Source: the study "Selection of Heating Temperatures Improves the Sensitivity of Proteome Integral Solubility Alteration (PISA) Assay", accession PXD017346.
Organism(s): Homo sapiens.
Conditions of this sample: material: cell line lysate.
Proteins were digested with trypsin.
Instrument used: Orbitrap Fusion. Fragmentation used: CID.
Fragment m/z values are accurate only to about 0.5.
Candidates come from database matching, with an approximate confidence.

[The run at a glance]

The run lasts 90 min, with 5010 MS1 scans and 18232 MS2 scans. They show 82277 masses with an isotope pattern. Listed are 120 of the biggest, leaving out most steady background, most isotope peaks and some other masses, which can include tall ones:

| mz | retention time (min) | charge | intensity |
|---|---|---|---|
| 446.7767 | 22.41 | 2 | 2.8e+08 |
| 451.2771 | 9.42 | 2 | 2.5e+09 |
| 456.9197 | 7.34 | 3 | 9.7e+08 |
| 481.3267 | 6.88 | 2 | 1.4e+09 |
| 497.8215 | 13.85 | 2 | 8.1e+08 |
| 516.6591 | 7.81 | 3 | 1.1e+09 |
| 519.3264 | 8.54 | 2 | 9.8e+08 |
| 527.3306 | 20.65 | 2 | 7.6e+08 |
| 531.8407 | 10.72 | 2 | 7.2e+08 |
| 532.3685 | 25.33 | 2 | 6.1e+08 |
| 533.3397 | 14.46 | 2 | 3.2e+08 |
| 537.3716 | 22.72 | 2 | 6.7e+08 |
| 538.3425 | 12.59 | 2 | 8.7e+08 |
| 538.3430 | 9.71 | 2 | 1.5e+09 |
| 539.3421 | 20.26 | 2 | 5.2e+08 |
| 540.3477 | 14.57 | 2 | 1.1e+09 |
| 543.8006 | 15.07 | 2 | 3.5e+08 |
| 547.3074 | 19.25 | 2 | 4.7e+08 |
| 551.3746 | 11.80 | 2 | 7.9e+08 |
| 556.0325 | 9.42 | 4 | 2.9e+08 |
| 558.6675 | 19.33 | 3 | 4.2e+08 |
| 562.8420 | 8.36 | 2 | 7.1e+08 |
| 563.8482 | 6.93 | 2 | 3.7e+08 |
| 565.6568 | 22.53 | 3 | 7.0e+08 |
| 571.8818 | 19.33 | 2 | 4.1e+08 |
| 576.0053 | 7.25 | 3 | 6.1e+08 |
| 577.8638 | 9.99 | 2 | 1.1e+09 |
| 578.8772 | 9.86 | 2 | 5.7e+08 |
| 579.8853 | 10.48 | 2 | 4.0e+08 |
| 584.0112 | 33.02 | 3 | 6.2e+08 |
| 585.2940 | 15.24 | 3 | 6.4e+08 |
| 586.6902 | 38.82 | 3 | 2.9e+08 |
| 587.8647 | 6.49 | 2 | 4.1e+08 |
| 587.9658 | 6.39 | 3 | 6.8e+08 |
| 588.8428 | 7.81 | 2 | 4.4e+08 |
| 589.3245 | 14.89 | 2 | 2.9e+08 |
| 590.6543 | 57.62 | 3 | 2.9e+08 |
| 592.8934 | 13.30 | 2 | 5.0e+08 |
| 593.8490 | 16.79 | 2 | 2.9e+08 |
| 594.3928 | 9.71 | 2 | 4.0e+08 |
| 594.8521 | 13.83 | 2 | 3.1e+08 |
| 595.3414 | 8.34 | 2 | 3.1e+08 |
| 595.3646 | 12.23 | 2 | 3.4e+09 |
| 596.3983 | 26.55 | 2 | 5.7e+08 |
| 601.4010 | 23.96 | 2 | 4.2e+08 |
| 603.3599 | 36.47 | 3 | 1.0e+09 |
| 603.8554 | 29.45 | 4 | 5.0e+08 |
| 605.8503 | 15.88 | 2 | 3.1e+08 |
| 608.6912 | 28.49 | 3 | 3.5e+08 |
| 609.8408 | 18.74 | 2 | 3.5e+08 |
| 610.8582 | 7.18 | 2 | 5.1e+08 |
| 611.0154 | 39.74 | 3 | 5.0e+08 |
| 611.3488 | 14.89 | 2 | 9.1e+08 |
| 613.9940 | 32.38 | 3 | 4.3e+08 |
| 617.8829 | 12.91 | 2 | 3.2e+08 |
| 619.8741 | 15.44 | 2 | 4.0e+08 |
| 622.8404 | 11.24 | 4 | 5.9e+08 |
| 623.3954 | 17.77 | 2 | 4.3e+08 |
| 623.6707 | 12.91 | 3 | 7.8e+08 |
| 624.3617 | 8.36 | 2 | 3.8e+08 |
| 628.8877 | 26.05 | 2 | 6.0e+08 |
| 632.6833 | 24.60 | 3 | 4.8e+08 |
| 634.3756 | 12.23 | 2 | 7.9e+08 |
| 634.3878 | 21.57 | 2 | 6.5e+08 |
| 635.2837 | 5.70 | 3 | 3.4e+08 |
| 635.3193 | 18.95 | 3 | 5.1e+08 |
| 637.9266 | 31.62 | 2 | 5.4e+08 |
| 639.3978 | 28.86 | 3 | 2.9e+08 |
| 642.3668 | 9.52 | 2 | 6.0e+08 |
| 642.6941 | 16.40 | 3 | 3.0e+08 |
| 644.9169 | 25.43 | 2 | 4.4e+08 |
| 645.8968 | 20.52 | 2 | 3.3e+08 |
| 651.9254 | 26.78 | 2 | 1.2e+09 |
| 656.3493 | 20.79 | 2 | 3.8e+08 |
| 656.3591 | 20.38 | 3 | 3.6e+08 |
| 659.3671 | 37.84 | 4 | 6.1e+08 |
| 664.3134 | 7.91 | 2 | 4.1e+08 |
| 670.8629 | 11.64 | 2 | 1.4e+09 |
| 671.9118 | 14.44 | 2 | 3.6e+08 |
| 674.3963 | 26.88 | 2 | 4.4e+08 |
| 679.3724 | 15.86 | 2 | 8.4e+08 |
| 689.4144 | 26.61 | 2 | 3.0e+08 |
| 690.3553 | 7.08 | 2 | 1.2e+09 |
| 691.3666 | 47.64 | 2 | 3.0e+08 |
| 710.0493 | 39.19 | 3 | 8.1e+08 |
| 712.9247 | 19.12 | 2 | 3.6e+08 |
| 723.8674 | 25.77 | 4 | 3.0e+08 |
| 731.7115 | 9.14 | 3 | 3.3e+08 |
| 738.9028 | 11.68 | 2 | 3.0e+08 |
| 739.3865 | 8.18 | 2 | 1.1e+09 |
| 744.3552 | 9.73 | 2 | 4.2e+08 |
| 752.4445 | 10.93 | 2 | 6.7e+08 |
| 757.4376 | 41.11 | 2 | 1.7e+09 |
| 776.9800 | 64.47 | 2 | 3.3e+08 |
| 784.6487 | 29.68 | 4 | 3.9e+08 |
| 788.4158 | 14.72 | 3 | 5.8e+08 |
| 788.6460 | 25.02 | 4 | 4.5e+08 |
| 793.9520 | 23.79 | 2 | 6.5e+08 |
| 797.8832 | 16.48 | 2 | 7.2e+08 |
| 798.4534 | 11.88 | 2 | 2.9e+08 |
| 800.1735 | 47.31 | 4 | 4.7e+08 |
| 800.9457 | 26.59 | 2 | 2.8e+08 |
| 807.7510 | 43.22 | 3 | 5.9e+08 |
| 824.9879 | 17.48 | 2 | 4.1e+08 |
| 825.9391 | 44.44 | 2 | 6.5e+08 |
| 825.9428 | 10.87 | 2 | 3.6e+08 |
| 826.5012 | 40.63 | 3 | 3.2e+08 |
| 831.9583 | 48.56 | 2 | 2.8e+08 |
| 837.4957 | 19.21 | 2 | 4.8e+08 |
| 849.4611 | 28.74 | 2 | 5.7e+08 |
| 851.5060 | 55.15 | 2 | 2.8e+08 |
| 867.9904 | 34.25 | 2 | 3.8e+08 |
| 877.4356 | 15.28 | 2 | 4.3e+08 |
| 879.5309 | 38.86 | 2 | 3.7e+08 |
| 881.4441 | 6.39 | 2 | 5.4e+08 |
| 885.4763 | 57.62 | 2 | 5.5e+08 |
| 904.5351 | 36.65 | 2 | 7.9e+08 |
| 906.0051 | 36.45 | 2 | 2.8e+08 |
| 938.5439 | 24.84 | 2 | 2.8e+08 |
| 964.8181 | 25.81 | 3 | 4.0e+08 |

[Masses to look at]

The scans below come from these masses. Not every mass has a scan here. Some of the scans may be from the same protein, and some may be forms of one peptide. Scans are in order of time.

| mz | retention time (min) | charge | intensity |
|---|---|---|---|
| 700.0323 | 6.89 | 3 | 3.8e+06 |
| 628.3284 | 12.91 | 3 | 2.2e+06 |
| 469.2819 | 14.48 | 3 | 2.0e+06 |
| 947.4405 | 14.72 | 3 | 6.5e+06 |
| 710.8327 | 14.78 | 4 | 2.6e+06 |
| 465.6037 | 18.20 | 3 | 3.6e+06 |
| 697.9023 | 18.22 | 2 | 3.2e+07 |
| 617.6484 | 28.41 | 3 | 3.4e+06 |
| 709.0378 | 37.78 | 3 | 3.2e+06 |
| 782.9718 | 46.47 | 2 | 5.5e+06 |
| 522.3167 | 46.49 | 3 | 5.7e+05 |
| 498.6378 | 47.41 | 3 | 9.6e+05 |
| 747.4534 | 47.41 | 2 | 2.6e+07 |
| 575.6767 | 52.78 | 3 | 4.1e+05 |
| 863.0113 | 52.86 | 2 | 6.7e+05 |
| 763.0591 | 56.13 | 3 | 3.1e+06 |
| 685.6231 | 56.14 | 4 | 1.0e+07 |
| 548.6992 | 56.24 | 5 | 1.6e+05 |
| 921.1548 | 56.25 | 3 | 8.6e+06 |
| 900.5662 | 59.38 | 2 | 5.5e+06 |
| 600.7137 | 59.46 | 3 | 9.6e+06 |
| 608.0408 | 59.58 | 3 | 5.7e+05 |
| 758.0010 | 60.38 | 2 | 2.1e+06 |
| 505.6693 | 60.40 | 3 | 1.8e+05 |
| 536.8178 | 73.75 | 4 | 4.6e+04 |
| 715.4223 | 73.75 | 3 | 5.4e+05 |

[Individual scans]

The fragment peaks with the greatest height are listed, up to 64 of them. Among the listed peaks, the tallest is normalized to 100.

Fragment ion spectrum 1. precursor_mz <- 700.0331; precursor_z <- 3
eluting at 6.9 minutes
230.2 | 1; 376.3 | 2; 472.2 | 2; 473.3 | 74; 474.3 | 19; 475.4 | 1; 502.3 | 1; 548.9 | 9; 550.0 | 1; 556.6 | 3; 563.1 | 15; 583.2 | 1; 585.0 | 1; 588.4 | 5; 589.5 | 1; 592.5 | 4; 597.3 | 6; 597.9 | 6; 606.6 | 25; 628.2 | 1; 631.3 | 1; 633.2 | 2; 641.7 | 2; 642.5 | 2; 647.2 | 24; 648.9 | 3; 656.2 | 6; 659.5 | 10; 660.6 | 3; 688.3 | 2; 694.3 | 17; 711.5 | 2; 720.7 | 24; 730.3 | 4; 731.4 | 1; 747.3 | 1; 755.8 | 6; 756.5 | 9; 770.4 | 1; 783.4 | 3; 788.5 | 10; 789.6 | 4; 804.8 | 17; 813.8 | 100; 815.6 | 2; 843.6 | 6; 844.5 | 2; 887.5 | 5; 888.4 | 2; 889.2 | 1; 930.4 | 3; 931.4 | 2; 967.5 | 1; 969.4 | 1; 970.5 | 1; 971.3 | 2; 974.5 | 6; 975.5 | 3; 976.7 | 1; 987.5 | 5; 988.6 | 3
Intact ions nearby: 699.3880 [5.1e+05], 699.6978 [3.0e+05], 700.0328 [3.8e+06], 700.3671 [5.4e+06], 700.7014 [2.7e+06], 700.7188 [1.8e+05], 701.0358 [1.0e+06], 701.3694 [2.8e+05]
Match: [TMT6plex]-DNAEAISGHSVEADPK[TMT6plex] (near certain)
Fragment matches:
mz,ion
813.8,b(14)++
473.3,y(2)
606.6,b(10)++
647.2,b(11)-H2O++ or b(11)-NH3++
720.7,y(12)++ or b(12)++
474.3,y(2) M+1
694.3,p-H2O+++
804.8,b(14)-H2O++ or b(14)-NH3++
563.1,b(9)++
659.5,y(4)
788.5,y(5)
974.5,y(7)
843.6,b(6)
588.4,y(3)
887.5,y(6)
987.5,b(8)
789.6,y(5) M+1
730.3,b(5)
660.6,y(4) M+1
975.5,y(7) M+1
930.4,b(7)
556.6,y(8)++
988.6,b(8) M+1
888.4,y(6) M+1
376.3,y(1)
844.5,b(6) M+1
731.4,b(5) M+1
589.5,y(3) M+1

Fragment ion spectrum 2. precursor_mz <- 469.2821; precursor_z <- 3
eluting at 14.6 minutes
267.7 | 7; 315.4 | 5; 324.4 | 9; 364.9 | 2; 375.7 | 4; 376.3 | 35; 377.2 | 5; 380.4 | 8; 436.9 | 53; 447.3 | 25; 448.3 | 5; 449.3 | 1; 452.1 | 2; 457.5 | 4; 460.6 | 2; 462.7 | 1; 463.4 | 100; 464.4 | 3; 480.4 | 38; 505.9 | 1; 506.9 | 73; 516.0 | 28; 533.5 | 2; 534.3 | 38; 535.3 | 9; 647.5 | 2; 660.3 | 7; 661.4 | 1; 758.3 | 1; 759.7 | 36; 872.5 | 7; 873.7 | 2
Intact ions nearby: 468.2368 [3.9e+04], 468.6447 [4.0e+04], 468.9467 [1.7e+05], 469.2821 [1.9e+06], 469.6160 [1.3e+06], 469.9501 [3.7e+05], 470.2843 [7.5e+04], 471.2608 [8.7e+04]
Match: [TMT6plex]-VDSEVLSAK[TMT6plex] (near certain)
Fragment matches:
mz,ion
463.4,p-H2O+++
506.9,b(8)-H2O++
436.9,b(6)++
480.4,b(7)++
534.3,y(3)
376.3,y(1)
516.0,b(8)++
447.3,y(2)
324.4,y(4)++
535.3,y(3) M+1
380.4,b(5)++
872.5,b(6)
660.3,b(4)
267.7,y(3)++
448.3,y(2) M+1
377.2,y(1) M+1
315.4,y(4)-H2O++
647.5,y(4)
364.9,y(5)-H2O++
873.7,b(6) M+1
661.4,b(4) M+1

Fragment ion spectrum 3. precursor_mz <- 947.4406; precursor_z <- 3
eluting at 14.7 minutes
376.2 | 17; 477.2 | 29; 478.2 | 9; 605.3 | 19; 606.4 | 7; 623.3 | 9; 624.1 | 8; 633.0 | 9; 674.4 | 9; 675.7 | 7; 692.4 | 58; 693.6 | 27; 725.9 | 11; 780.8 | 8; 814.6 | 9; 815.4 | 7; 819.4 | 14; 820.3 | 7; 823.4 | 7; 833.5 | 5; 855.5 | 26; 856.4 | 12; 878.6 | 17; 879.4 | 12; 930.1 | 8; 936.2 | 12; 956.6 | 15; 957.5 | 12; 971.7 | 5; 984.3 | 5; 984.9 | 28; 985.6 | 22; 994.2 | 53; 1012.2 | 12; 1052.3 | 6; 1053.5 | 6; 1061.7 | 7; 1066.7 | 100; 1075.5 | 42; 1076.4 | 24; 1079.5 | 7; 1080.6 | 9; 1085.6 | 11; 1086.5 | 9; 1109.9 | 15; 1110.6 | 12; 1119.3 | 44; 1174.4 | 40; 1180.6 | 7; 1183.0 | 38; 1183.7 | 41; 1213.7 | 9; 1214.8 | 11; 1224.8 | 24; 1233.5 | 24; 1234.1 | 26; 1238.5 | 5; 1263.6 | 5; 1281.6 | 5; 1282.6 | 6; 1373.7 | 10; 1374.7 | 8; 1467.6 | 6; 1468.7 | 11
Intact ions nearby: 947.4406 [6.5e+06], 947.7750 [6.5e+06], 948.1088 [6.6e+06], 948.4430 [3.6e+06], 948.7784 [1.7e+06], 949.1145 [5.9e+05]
Match: [TMT6plex]-HYC[Carbamidomethyl]EPYTTWC[Carbamidomethyl]QETYSQTK[TMT6plex] (near certain)
Fragment matches:
mz,ion
692.4,y(4)
1183.0,b(16)++
477.2,y(2)
693.6,y(4) M+1
855.5,y(5)
1233.5,b(17)++
605.3,y(3)
878.6,b(11)++
376.2,y(1)
956.6,y(6)
819.4,b(4)
856.4,y(5) M+1
1085.6,y(7)
1373.7,y(9)
478.2,y(2) M+1
1213.7,y(8)
814.6,b(10)++
1086.5,y(7) M+1
674.4,y(4)-H2O
780.8,y(10)++
1374.7,y(9) M+1
1180.6,b(7)
1079.5,b(6)
820.3,b(4) M+1
606.4,y(3) M+1
1467.6,b(9)
984.3,b(13)-H2O++
1281.6,b(8)
1263.6,b(8)-H2O

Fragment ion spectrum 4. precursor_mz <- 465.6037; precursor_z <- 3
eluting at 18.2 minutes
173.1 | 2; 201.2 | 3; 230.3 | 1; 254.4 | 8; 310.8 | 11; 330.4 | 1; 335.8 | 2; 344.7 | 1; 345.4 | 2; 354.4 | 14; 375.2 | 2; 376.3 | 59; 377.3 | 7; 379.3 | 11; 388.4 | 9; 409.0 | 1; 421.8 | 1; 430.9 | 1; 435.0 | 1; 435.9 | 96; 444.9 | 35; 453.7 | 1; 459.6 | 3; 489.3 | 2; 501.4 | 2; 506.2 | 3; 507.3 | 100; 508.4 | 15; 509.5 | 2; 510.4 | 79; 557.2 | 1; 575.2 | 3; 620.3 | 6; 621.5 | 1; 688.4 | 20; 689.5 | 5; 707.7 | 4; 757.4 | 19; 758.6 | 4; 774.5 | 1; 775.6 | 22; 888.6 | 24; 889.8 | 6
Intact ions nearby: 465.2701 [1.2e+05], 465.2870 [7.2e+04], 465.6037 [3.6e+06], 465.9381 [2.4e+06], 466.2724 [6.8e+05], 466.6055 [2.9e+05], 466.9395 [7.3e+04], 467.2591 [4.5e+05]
Match: [TMT6plex]-EESISLMK[TMT6plex] (near certain)
Fragment matches:
mz,ion
507.3,y(2)
435.9,b(6)-H2O++
510.4,b(7)++
376.3,y(1)
444.9,b(6)++
888.6,b(6)
775.6,b(5)
688.4,b(4)
757.4,b(5)-H2O
508.4,y(2) M+1
354.4,y(4)++
379.3,b(5)-H2O++
310.8,y(3)++
388.4,b(5)++
254.4,y(2)++
377.3,y(1) M+1
620.3,y(3)
689.5,b(4) M+1
575.2,b(3)
501.4,b(7)-H2O++
621.5,y(3) M+1

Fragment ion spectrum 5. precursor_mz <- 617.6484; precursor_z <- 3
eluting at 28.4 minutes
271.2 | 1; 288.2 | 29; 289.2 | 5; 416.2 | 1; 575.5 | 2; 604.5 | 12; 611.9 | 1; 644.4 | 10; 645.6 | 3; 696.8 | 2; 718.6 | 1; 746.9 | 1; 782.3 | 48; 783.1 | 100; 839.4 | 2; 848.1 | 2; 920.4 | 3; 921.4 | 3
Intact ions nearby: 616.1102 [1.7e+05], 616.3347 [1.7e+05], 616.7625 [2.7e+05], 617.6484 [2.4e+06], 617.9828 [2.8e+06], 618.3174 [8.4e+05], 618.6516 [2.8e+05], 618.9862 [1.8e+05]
Match: unknown

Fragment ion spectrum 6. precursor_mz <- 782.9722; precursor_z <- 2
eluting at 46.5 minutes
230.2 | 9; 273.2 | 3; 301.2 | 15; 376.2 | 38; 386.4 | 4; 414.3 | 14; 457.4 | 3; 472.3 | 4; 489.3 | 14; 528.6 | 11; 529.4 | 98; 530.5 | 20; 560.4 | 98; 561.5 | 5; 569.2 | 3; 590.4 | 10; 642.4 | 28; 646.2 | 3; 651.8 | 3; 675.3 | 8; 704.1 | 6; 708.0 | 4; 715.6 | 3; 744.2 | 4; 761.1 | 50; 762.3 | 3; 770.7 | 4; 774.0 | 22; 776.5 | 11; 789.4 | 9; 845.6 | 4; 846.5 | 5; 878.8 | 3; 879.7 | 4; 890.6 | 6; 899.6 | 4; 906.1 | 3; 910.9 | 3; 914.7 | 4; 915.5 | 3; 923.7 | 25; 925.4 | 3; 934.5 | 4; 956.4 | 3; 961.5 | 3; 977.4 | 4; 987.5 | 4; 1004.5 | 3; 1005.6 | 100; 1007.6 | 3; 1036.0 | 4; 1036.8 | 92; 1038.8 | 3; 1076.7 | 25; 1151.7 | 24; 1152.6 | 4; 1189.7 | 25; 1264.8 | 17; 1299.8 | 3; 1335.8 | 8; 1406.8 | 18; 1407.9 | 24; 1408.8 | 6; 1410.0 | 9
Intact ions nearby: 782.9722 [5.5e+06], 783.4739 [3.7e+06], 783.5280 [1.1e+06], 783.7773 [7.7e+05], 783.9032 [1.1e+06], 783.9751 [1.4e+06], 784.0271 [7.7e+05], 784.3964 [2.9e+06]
Match: [TMT6plex]-AIDLFTDAIK[TMT6plex] (near certain)
Fragment matches:
mz,ion
1005.6,b(7)
560.4,y(3)
529.4,b(3)
1036.8,y(7)
376.2,y(1)
642.4,b(4)
923.7,y(6)
1076.7,b(8)
1189.7,b(9)
1151.7,y(8)
774.0,p-H2O++
530.5,b(3) M+1
1264.8,y(9)
301.2,b(1)
414.3,b(2)
489.3,y(2)
776.5,y(5)
789.4,b(5)
675.3,y(4)
890.6,b(6)
561.5,y(3) M+1
472.3,y(2)-NH3
987.5,b(7)-H2O
386.4,a(2)
1152.6,y(8) M+1
273.2,a(1)

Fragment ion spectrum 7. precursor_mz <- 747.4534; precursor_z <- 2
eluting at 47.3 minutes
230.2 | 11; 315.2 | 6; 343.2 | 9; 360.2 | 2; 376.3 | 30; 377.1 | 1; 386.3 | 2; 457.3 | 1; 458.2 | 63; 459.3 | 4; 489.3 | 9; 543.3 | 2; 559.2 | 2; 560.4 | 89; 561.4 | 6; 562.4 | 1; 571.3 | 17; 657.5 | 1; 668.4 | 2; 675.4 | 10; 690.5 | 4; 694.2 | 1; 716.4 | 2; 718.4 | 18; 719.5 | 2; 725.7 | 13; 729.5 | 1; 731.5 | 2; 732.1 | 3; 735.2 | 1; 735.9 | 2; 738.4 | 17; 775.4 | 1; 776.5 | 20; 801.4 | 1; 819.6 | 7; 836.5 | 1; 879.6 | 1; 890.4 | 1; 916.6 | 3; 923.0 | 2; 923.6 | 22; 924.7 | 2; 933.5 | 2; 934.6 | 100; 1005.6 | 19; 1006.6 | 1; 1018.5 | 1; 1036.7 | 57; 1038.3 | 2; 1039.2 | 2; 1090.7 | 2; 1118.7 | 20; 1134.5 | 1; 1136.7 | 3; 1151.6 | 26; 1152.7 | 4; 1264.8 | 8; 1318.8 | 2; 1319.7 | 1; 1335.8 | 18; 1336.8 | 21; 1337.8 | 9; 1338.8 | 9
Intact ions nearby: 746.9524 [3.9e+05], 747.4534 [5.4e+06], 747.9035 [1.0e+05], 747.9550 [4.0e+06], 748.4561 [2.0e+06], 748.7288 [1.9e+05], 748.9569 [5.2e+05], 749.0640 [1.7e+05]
Relative to scan 6, this peptide measures about 71.04 Da lighter. The peaks in common include that scan's y(1), y(2), y(3), y(4), y(5), y(6), y(7) and y(8). Moved by the same mass: that scan's b(2) to 343.2 (b(1) here), b(3) to 458.2 (b(2) here), b(4) to 571.3 (b(3) here), b(5) to 718.4 (b(4) here), b(6) to 819.6 (b(5) here).
Match: [TMT6plex]-IDLFTDAIK[TMT6plex] (near certain)
Fragment matches:
mz,ion
934.6,b(6)
560.4,y(3)
458.2,b(2)
1036.7,y(7)
376.3,y(1)
1151.6,y(8)
923.6,y(6)
776.5,y(5)
1118.7,b(8)
1005.6,b(7)
718.4,b(4)
571.3,b(3)
738.4,p-H2O++
675.4,y(4)
343.2,b(1)
489.3,y(2)
819.6,b(5)
561.4,y(3) M+1
315.2,a(1)
1152.7,y(8) M+1
690.5,a(4)
459.3,b(2) M+1
916.6,b(6)-H2O
719.5,b(4) M+1
924.7,y(6) M+1
377.1,y(1) M+1
1006.6,b(7) M+1

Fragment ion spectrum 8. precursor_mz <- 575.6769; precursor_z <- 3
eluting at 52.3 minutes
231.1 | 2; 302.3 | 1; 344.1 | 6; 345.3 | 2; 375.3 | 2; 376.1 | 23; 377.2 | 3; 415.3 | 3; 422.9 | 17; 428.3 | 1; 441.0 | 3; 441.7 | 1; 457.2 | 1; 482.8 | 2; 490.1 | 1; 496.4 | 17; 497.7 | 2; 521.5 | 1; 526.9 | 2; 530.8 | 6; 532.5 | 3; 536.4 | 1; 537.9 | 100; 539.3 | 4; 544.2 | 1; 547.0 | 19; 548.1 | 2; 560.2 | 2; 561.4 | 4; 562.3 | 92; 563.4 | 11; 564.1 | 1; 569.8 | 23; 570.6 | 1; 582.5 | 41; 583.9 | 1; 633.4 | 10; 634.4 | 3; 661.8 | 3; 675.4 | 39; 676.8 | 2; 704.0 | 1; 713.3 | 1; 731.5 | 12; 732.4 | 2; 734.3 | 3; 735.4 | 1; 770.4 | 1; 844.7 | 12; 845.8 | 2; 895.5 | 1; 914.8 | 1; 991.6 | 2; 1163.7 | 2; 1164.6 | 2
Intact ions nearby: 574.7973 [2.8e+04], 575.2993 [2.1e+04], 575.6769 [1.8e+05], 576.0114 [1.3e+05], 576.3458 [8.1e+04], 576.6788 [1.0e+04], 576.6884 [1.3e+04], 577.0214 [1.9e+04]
Match: [TMT6plex]-GAYPIIFTAWK[TMT6plex] (near certain)
Fragment matches:
mz,ion
537.9,b(8)-H2O++
562.3,y(2)
582.5,b(9)++
675.4,b(10)++
376.1,y(1)
569.8,p-H2O+++
547.0,b(8)++
422.9,b(6)++
496.4,b(7)++
731.5,b(5)
844.7,b(6)
563.4,y(2) M+1
633.4,y(3)
377.2,y(1) M+1
734.3,y(4)
634.4,y(3) M+1
497.7,y(6)++
845.8,b(6) M+1
732.4,b(5) M+1
735.4,y(4) M+1

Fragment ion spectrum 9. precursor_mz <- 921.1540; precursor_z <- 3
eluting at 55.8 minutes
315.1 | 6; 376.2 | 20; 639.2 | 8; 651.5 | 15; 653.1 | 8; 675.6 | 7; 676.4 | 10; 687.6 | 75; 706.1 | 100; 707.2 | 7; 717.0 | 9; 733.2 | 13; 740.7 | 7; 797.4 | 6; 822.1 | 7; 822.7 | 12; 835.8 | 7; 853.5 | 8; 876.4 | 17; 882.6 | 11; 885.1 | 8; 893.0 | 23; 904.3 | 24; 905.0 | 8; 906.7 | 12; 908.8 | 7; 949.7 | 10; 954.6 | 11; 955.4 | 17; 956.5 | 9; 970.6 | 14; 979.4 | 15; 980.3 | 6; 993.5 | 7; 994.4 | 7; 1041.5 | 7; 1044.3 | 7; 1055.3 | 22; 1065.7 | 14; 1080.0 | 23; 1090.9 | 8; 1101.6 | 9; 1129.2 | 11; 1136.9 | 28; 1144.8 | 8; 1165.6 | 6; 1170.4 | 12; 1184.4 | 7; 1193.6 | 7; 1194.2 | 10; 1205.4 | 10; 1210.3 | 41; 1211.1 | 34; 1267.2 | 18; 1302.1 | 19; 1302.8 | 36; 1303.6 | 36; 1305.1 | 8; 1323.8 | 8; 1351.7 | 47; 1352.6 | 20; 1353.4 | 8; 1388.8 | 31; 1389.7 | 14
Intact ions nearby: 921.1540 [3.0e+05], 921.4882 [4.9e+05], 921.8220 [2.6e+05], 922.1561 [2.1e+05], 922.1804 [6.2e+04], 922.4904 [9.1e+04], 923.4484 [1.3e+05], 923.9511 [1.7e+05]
Match: [TMT6plex]-IFYSITGPGADSPPEGVFAVEK[TMT6plex], carrying a sodium ion in place of a proton (+21.982 Da) at an undetermined site (very likely)
Fragment matches:
mz,ion
706.1,y(11)++
1351.7,b(11)
1210.3,y(21)++
1136.9,y(20)++
1080.0,b(19)++
1055.3,y(19)++
1352.6,b(11) M+1
376.2,y(1)
876.4,y(15)++
955.4,y(17)++
970.6,b(17)++
822.7,y(5)
954.6,b(6)
1129.2,b(20)++
676.4,b(11)++
853.5,b(5)
1323.8,y(10)
993.5,b(7)-H2O
1044.3,b(18)++
1193.6,b(21)++
675.6,y(4)
1165.6,b(9)
315.1,a(1)

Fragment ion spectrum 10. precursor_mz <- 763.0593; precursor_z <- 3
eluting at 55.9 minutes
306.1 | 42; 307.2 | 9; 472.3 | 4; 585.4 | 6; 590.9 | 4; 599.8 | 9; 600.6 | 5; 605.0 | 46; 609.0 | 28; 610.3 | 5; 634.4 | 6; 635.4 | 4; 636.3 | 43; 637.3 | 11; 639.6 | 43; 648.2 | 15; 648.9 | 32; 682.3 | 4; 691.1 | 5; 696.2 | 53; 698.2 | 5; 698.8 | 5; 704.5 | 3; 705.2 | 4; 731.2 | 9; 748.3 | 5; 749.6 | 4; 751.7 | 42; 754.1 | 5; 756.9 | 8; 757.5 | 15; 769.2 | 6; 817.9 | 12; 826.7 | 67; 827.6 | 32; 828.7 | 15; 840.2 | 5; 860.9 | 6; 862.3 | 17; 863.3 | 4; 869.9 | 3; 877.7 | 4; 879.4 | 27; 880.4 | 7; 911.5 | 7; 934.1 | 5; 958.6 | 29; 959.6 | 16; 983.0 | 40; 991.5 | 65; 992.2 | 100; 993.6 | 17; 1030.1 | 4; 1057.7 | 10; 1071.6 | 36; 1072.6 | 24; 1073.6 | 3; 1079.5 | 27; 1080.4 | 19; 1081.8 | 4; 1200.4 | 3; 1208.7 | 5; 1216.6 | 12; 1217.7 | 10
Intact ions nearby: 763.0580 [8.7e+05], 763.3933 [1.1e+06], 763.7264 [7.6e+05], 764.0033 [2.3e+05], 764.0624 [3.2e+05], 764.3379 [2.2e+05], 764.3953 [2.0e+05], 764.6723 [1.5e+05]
Match: [TMT6plex]-EILLEMIHSIQN[Deamidated]SQDMR (near certain)
Fragment matches:
mz,ion
826.7,b(12)++
991.5,b(15)++
696.2,b(10)-H2O++
605.0,b(8)++
639.6,b(9)-H2O++
636.3,y(5)
306.1,y(2)
1071.6,b(7)
958.6,b(6)
609.0,y(10)++
1079.5,y(9)
879.4,y(7)
1072.6,b(7) M+1
1080.4,y(9) M+1
862.3,y(7)-NH3
959.6,b(6) M+1
648.2,b(9)++
1216.6,y(10)
637.3,y(5) M+1
1217.7,y(10) M+1
599.8,y(10)-H2O++
731.2,y(12)++
880.4,y(7) M+1
860.9,b(13)-H2O++
585.4,b(3)
1208.7,b(8)
934.1,b(14)++
472.3,b(2)
863.3,y(7)-NH3 M+1

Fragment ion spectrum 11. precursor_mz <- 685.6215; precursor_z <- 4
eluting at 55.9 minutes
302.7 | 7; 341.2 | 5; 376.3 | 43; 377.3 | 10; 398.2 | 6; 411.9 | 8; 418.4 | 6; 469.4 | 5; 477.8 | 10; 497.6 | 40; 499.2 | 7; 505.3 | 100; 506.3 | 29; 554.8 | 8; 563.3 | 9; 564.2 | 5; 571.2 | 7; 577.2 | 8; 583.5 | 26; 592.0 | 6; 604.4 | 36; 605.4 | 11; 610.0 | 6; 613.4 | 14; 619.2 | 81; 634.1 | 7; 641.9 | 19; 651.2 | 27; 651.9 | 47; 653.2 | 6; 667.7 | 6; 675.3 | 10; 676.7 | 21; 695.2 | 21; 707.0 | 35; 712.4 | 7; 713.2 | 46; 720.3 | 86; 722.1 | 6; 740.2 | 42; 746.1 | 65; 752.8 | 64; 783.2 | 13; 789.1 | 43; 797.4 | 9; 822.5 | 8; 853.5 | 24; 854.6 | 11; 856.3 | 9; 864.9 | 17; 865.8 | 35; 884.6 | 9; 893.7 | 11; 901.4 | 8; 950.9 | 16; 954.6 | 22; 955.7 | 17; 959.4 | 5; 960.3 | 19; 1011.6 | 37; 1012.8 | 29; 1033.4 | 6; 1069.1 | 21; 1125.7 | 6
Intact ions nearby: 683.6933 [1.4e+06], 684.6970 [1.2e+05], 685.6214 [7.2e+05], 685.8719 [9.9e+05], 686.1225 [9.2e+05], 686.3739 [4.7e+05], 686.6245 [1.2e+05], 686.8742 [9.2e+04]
Compared with scan 9, the neutral mass is about 21.98 Da lighter. Shared peaks include scan 9's b(5), b(6), b(11)++, y(1), y(4) and y(5). Moved by the same mass, divided by the ion's charge: that scan's b(17)++ to 959.4, y(11)++ to 695.2, y(15)++ to 864.9, y(20)++ to 1125.7.
Match: [TMT6plex]-IFYSITGPGADSPPEGVFAVEK[TMT6plex] (near certain)
Fragment matches:
mz,ion
505.3,y(2)
720.3,b(12)++
752.8,y(12)++
376.3,y(1)
1011.6,b(7)
604.4,y(3)
506.3,y(2) M+1
583.5,b(9)++
853.5,b(5)
954.6,b(6)
676.7,b(11)++
695.2,y(11)++
864.9,y(15)++
955.7,b(6) M+1
605.4,y(3) M+1
893.7,y(16)++
854.6,b(5) M+1
477.8,b(6)++
675.3,y(4)
377.3,y(1) M+1
884.6,y(16)-H2O++
822.5,y(5)
411.9,y(5)++
302.7,y(3)++
712.4,a(4)
1125.7,y(20)++
959.4,b(17)++

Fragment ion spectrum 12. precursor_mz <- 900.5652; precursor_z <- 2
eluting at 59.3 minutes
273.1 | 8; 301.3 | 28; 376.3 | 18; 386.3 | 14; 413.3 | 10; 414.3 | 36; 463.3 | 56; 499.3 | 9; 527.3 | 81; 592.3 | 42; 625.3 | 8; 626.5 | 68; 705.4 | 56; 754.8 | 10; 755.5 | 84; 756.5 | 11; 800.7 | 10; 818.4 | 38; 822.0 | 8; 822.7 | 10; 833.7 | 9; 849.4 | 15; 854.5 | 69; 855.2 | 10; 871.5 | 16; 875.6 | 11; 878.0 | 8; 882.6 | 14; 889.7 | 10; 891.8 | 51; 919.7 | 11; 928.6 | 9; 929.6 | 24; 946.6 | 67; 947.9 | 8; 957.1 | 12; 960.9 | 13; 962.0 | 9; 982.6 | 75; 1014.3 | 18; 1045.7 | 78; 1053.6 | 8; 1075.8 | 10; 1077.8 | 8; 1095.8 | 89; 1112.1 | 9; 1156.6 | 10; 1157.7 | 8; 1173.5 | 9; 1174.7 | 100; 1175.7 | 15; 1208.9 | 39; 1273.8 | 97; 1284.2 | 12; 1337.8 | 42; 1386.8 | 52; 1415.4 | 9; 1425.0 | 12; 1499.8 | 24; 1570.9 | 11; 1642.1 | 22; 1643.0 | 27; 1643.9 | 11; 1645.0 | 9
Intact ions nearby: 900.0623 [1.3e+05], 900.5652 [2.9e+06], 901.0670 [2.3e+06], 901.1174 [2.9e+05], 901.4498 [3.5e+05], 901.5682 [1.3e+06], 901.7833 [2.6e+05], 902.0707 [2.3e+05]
Match: [TMT6plex]-ALLVEVQLLESK[TMT6plex] (near certain)
Fragment matches:
mz,ion
1174.7,y(8)
1273.8,y(9)
1095.8,b(8)
755.5,b(5)
527.3,b(3)
1045.7,y(7)
982.6,b(7)
854.5,b(6)
626.5,b(4)
946.6,y(6)
463.3,y(2)
705.4,y(4)
1386.8,y(10)
891.8,p-H2O++
592.3,y(3)
1337.8,b(10)
1208.9,b(9)
818.4,y(5)
414.3,b(2)
301.3,b(1)
929.6,y(6)-NH3
1499.8,y(11)
376.3,y(1)
1175.7,y(8) M+1
386.3,a(2)
1425.0,b(11)
756.5,b(5) M+1
1156.6,y(8)-H2O
928.6,y(6)-H2O
499.3,a(3)
273.1,a(1)
1077.8,b(8)-H2O

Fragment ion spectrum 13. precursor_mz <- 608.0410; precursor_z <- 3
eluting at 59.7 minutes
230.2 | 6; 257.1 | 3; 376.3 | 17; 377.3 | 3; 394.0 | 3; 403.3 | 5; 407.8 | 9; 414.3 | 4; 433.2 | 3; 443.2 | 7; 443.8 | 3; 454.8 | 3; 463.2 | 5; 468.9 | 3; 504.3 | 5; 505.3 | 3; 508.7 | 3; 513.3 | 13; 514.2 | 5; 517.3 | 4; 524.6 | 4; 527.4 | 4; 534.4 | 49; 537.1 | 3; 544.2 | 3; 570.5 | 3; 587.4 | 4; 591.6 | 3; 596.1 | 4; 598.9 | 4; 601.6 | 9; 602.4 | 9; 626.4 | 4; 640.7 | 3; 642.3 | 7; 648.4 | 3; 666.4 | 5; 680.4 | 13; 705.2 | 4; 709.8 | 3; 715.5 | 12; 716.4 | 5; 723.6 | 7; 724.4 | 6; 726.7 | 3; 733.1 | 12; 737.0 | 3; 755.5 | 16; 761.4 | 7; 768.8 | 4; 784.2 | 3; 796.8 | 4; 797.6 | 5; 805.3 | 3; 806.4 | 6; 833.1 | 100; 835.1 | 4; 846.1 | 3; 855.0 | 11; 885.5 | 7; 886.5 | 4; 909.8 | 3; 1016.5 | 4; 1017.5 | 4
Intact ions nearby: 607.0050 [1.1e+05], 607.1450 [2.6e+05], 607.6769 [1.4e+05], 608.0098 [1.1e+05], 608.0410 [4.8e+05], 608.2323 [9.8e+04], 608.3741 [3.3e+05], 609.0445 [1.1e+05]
Against scan 12, the neutral mass is about 21.99 Da heavier. Recurring here: scan 12's b(2), b(3), b(4), b(5), y(1) and y(2).
Match: [TMT6plex]-ALLVEVQLLESK[TMT6plex] and a sodium ion in place of a proton (+21.982 Da), position not fixed by the fragments (very likely)
Fragment matches:
mz,ion
534.4,y(7)++
376.3,y(1)
755.5,b(5)
680.4,b(10)++
602.4,p-H2O+++
463.2,y(2)
598.9,y(8)++
527.4,b(3)
414.3,b(2)
626.4,b(4)
377.3,y(1) M+1
648.4,y(9)++

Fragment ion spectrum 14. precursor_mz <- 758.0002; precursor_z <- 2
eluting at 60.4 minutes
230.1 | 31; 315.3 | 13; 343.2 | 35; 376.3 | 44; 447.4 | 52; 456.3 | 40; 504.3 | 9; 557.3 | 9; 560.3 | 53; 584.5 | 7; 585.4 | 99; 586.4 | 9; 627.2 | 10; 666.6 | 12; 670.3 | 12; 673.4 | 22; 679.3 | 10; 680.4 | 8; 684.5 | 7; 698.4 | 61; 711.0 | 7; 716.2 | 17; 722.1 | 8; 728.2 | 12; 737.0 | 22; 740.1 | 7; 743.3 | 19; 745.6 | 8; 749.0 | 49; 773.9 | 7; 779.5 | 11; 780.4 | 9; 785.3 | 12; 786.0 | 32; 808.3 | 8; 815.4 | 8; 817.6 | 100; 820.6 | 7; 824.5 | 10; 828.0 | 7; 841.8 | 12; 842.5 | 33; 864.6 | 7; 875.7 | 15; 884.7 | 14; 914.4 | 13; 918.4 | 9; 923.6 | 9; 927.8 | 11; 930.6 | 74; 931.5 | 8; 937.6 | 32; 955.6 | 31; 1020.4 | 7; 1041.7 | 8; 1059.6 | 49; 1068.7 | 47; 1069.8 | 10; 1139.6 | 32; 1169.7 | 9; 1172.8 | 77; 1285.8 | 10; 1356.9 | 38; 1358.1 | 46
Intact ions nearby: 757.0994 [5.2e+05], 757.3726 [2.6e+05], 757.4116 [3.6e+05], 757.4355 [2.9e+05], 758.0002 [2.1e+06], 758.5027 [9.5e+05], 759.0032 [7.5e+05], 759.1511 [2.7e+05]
Match: [TMT6plex]-ILELGSLLAK[TMT6plex] (near certain)
Fragment matches:
mz,ion
817.6,y(6)
585.4,b(3)
1172.8,y(9)
930.6,y(7)
698.4,b(4)
560.3,y(3)
447.4,y(2)
749.0,p-H2O++
1059.6,y(8)
1068.7,b(8)
376.3,y(1)
456.3,b(2)
343.2,b(1)
842.5,b(6)
1139.6,b(9)
955.6,b(7)
673.4,y(4)
315.3,a(1)
1069.8,b(8) M+1
824.5,b(6)-H2O
557.3,a(3)
586.4,b(3) M+1
931.5,y(7) M+1
1041.7,y(8)-H2O

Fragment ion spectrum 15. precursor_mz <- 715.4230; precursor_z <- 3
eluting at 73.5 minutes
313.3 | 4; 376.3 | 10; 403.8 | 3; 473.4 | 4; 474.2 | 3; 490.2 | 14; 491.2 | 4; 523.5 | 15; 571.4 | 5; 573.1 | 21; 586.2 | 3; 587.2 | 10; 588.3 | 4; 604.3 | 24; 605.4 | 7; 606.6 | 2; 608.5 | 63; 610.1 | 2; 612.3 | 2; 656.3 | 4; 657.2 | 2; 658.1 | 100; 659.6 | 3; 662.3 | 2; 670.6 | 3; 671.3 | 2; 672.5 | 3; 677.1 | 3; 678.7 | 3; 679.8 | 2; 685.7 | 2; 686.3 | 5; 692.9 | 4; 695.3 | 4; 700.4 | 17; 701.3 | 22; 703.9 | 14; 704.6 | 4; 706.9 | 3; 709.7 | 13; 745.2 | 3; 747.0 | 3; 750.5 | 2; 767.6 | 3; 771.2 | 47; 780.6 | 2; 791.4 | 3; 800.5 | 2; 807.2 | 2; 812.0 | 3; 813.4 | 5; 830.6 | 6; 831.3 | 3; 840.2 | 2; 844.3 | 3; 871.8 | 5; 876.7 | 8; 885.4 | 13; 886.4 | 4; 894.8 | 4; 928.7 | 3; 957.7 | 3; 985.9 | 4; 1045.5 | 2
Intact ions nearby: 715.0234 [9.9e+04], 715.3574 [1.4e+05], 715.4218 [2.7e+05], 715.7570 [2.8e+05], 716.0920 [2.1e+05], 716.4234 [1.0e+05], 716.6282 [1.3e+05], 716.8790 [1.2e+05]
Match: [TMT6plex]-EISGGAMAVVAVLLNNK[TMT6plex] (very likely)
Fragment matches:
mz,ion
658.1,b(12)++
608.5,b(11)++
771.2,b(14)++
604.3,y(3)
701.3,y(11)++
573.1,b(10)++
700.4,y(4)-NH3
523.5,b(9)++
490.2,y(2)
709.7,p-H2O+++
885.4,b(16)++ or y(16)-NH3++
587.2,y(3)-NH3
376.3,y(1)
605.4,y(3) M+1
830.6,y(5)
491.2,y(2) M+1
588.3,y(3)-NH3 M+1
1045.5,b(9)

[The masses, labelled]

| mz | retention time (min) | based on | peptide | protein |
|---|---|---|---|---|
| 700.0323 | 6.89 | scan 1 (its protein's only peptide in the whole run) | [TMT6plex]-DNAEAISGHSVEADPK[TMT6plex] | BOD1L1 (rests on one peptide) |
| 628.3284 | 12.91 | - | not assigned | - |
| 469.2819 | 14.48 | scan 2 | [TMT6plex]-VDSEVLSAK[TMT6plex] | MMS19 |
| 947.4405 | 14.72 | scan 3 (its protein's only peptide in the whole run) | [TMT6plex]-HYC[Carbamidomethyl]EPYTTWC[Carbamidomethyl]QETYSQTK[TMT6plex] | APOO (rests on one peptide) |
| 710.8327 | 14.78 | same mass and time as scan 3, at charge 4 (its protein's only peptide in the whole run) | [TMT6plex]-HYC[Carbamidomethyl]EPYTTWC[Carbamidomethyl]QETYSQTK[TMT6plex] | APOO (rests on one peptide) |
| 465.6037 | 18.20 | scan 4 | [TMT6plex]-EESISLMK[TMT6plex] | SMC3 |
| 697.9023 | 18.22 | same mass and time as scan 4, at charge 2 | [TMT6plex]-EESISLMK[TMT6plex] | SMC3 |
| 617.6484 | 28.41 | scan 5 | not assigned | - |
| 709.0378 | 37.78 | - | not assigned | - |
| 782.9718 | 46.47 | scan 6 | [TMT6plex]-AIDLFTDAIK[TMT6plex] | ST13 (or a close relative) |
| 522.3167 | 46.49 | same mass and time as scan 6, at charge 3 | [TMT6plex]-AIDLFTDAIK[TMT6plex] | ST13 (or a close relative) |
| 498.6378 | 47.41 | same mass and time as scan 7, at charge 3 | [TMT6plex]-IDLFTDAIK[TMT6plex] | ST13 (or a close relative) |
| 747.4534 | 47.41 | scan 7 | [TMT6plex]-IDLFTDAIK[TMT6plex] | ST13 (or a close relative) |
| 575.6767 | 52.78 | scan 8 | [TMT6plex]-GAYPIIFTAWK[TMT6plex] | ARMC6 |
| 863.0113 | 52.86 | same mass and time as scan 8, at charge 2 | [TMT6plex]-GAYPIIFTAWK[TMT6plex] | ARMC6 |
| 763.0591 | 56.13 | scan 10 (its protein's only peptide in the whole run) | [TMT6plex]-EILLEMIHSIQN[Deamidated]SQDMR | BAG2 (rests on one peptide) |
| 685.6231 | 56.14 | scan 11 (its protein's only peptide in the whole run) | [TMT6plex]-IFYSITGPGADSPPEGVFAVEK[TMT6plex] | CDH3 (rests on one peptide) |
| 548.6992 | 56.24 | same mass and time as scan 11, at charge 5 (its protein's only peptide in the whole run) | [TMT6plex]-IFYSITGPGADSPPEGVFAVEK[TMT6plex] | CDH3 (rests on one peptide) |
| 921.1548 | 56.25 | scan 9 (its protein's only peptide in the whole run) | [TMT6plex]-IFYSITGPGADSPPEGVFAVEK[TMT6plex] with a sodium ion in place of a proton (+21.982 Da); the site is not settled | CDH3 (rests on one peptide) |
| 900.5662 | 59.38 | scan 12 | [TMT6plex]-ALLVEVQLLESK[TMT6plex] | PSMD11 |
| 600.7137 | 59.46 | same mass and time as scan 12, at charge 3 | [TMT6plex]-ALLVEVQLLESK[TMT6plex] | PSMD11 |
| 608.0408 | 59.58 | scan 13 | [TMT6plex]-ALLVEVQLLESK[TMT6plex] plus a sodium ion in place of a proton (+21.982 Da), site not determined | PSMD11 |
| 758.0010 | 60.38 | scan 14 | [TMT6plex]-ILELGSLLAK[TMT6plex] | PSMD11 |
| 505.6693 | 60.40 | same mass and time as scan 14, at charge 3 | [TMT6plex]-ILELGSLLAK[TMT6plex] | PSMD11 |
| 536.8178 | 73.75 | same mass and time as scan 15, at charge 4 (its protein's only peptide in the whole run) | [TMT6plex]-EISGGAMAVVAVLLNNK[TMT6plex] | TAB1 (rests on one peptide) |
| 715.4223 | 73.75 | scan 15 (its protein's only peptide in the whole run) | [TMT6plex]-EISGGAMAVVAVLLNNK[TMT6plex] | TAB1 (rests on one peptide) |

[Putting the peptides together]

- Scans 6 and 7: 2 peptides of Hsc70-interacting protein (ST13, P50502). These scans cover residues 133-142 of its 369 residues. Each could also come from a close relative.
- Scans 12, 13 and 14: 2 peptides of 26S proteasome non-ATPase regulatory subunit 11 (PSMD11, O00231). These scans cover residues 50-59 and 164-175 of its 422 residues.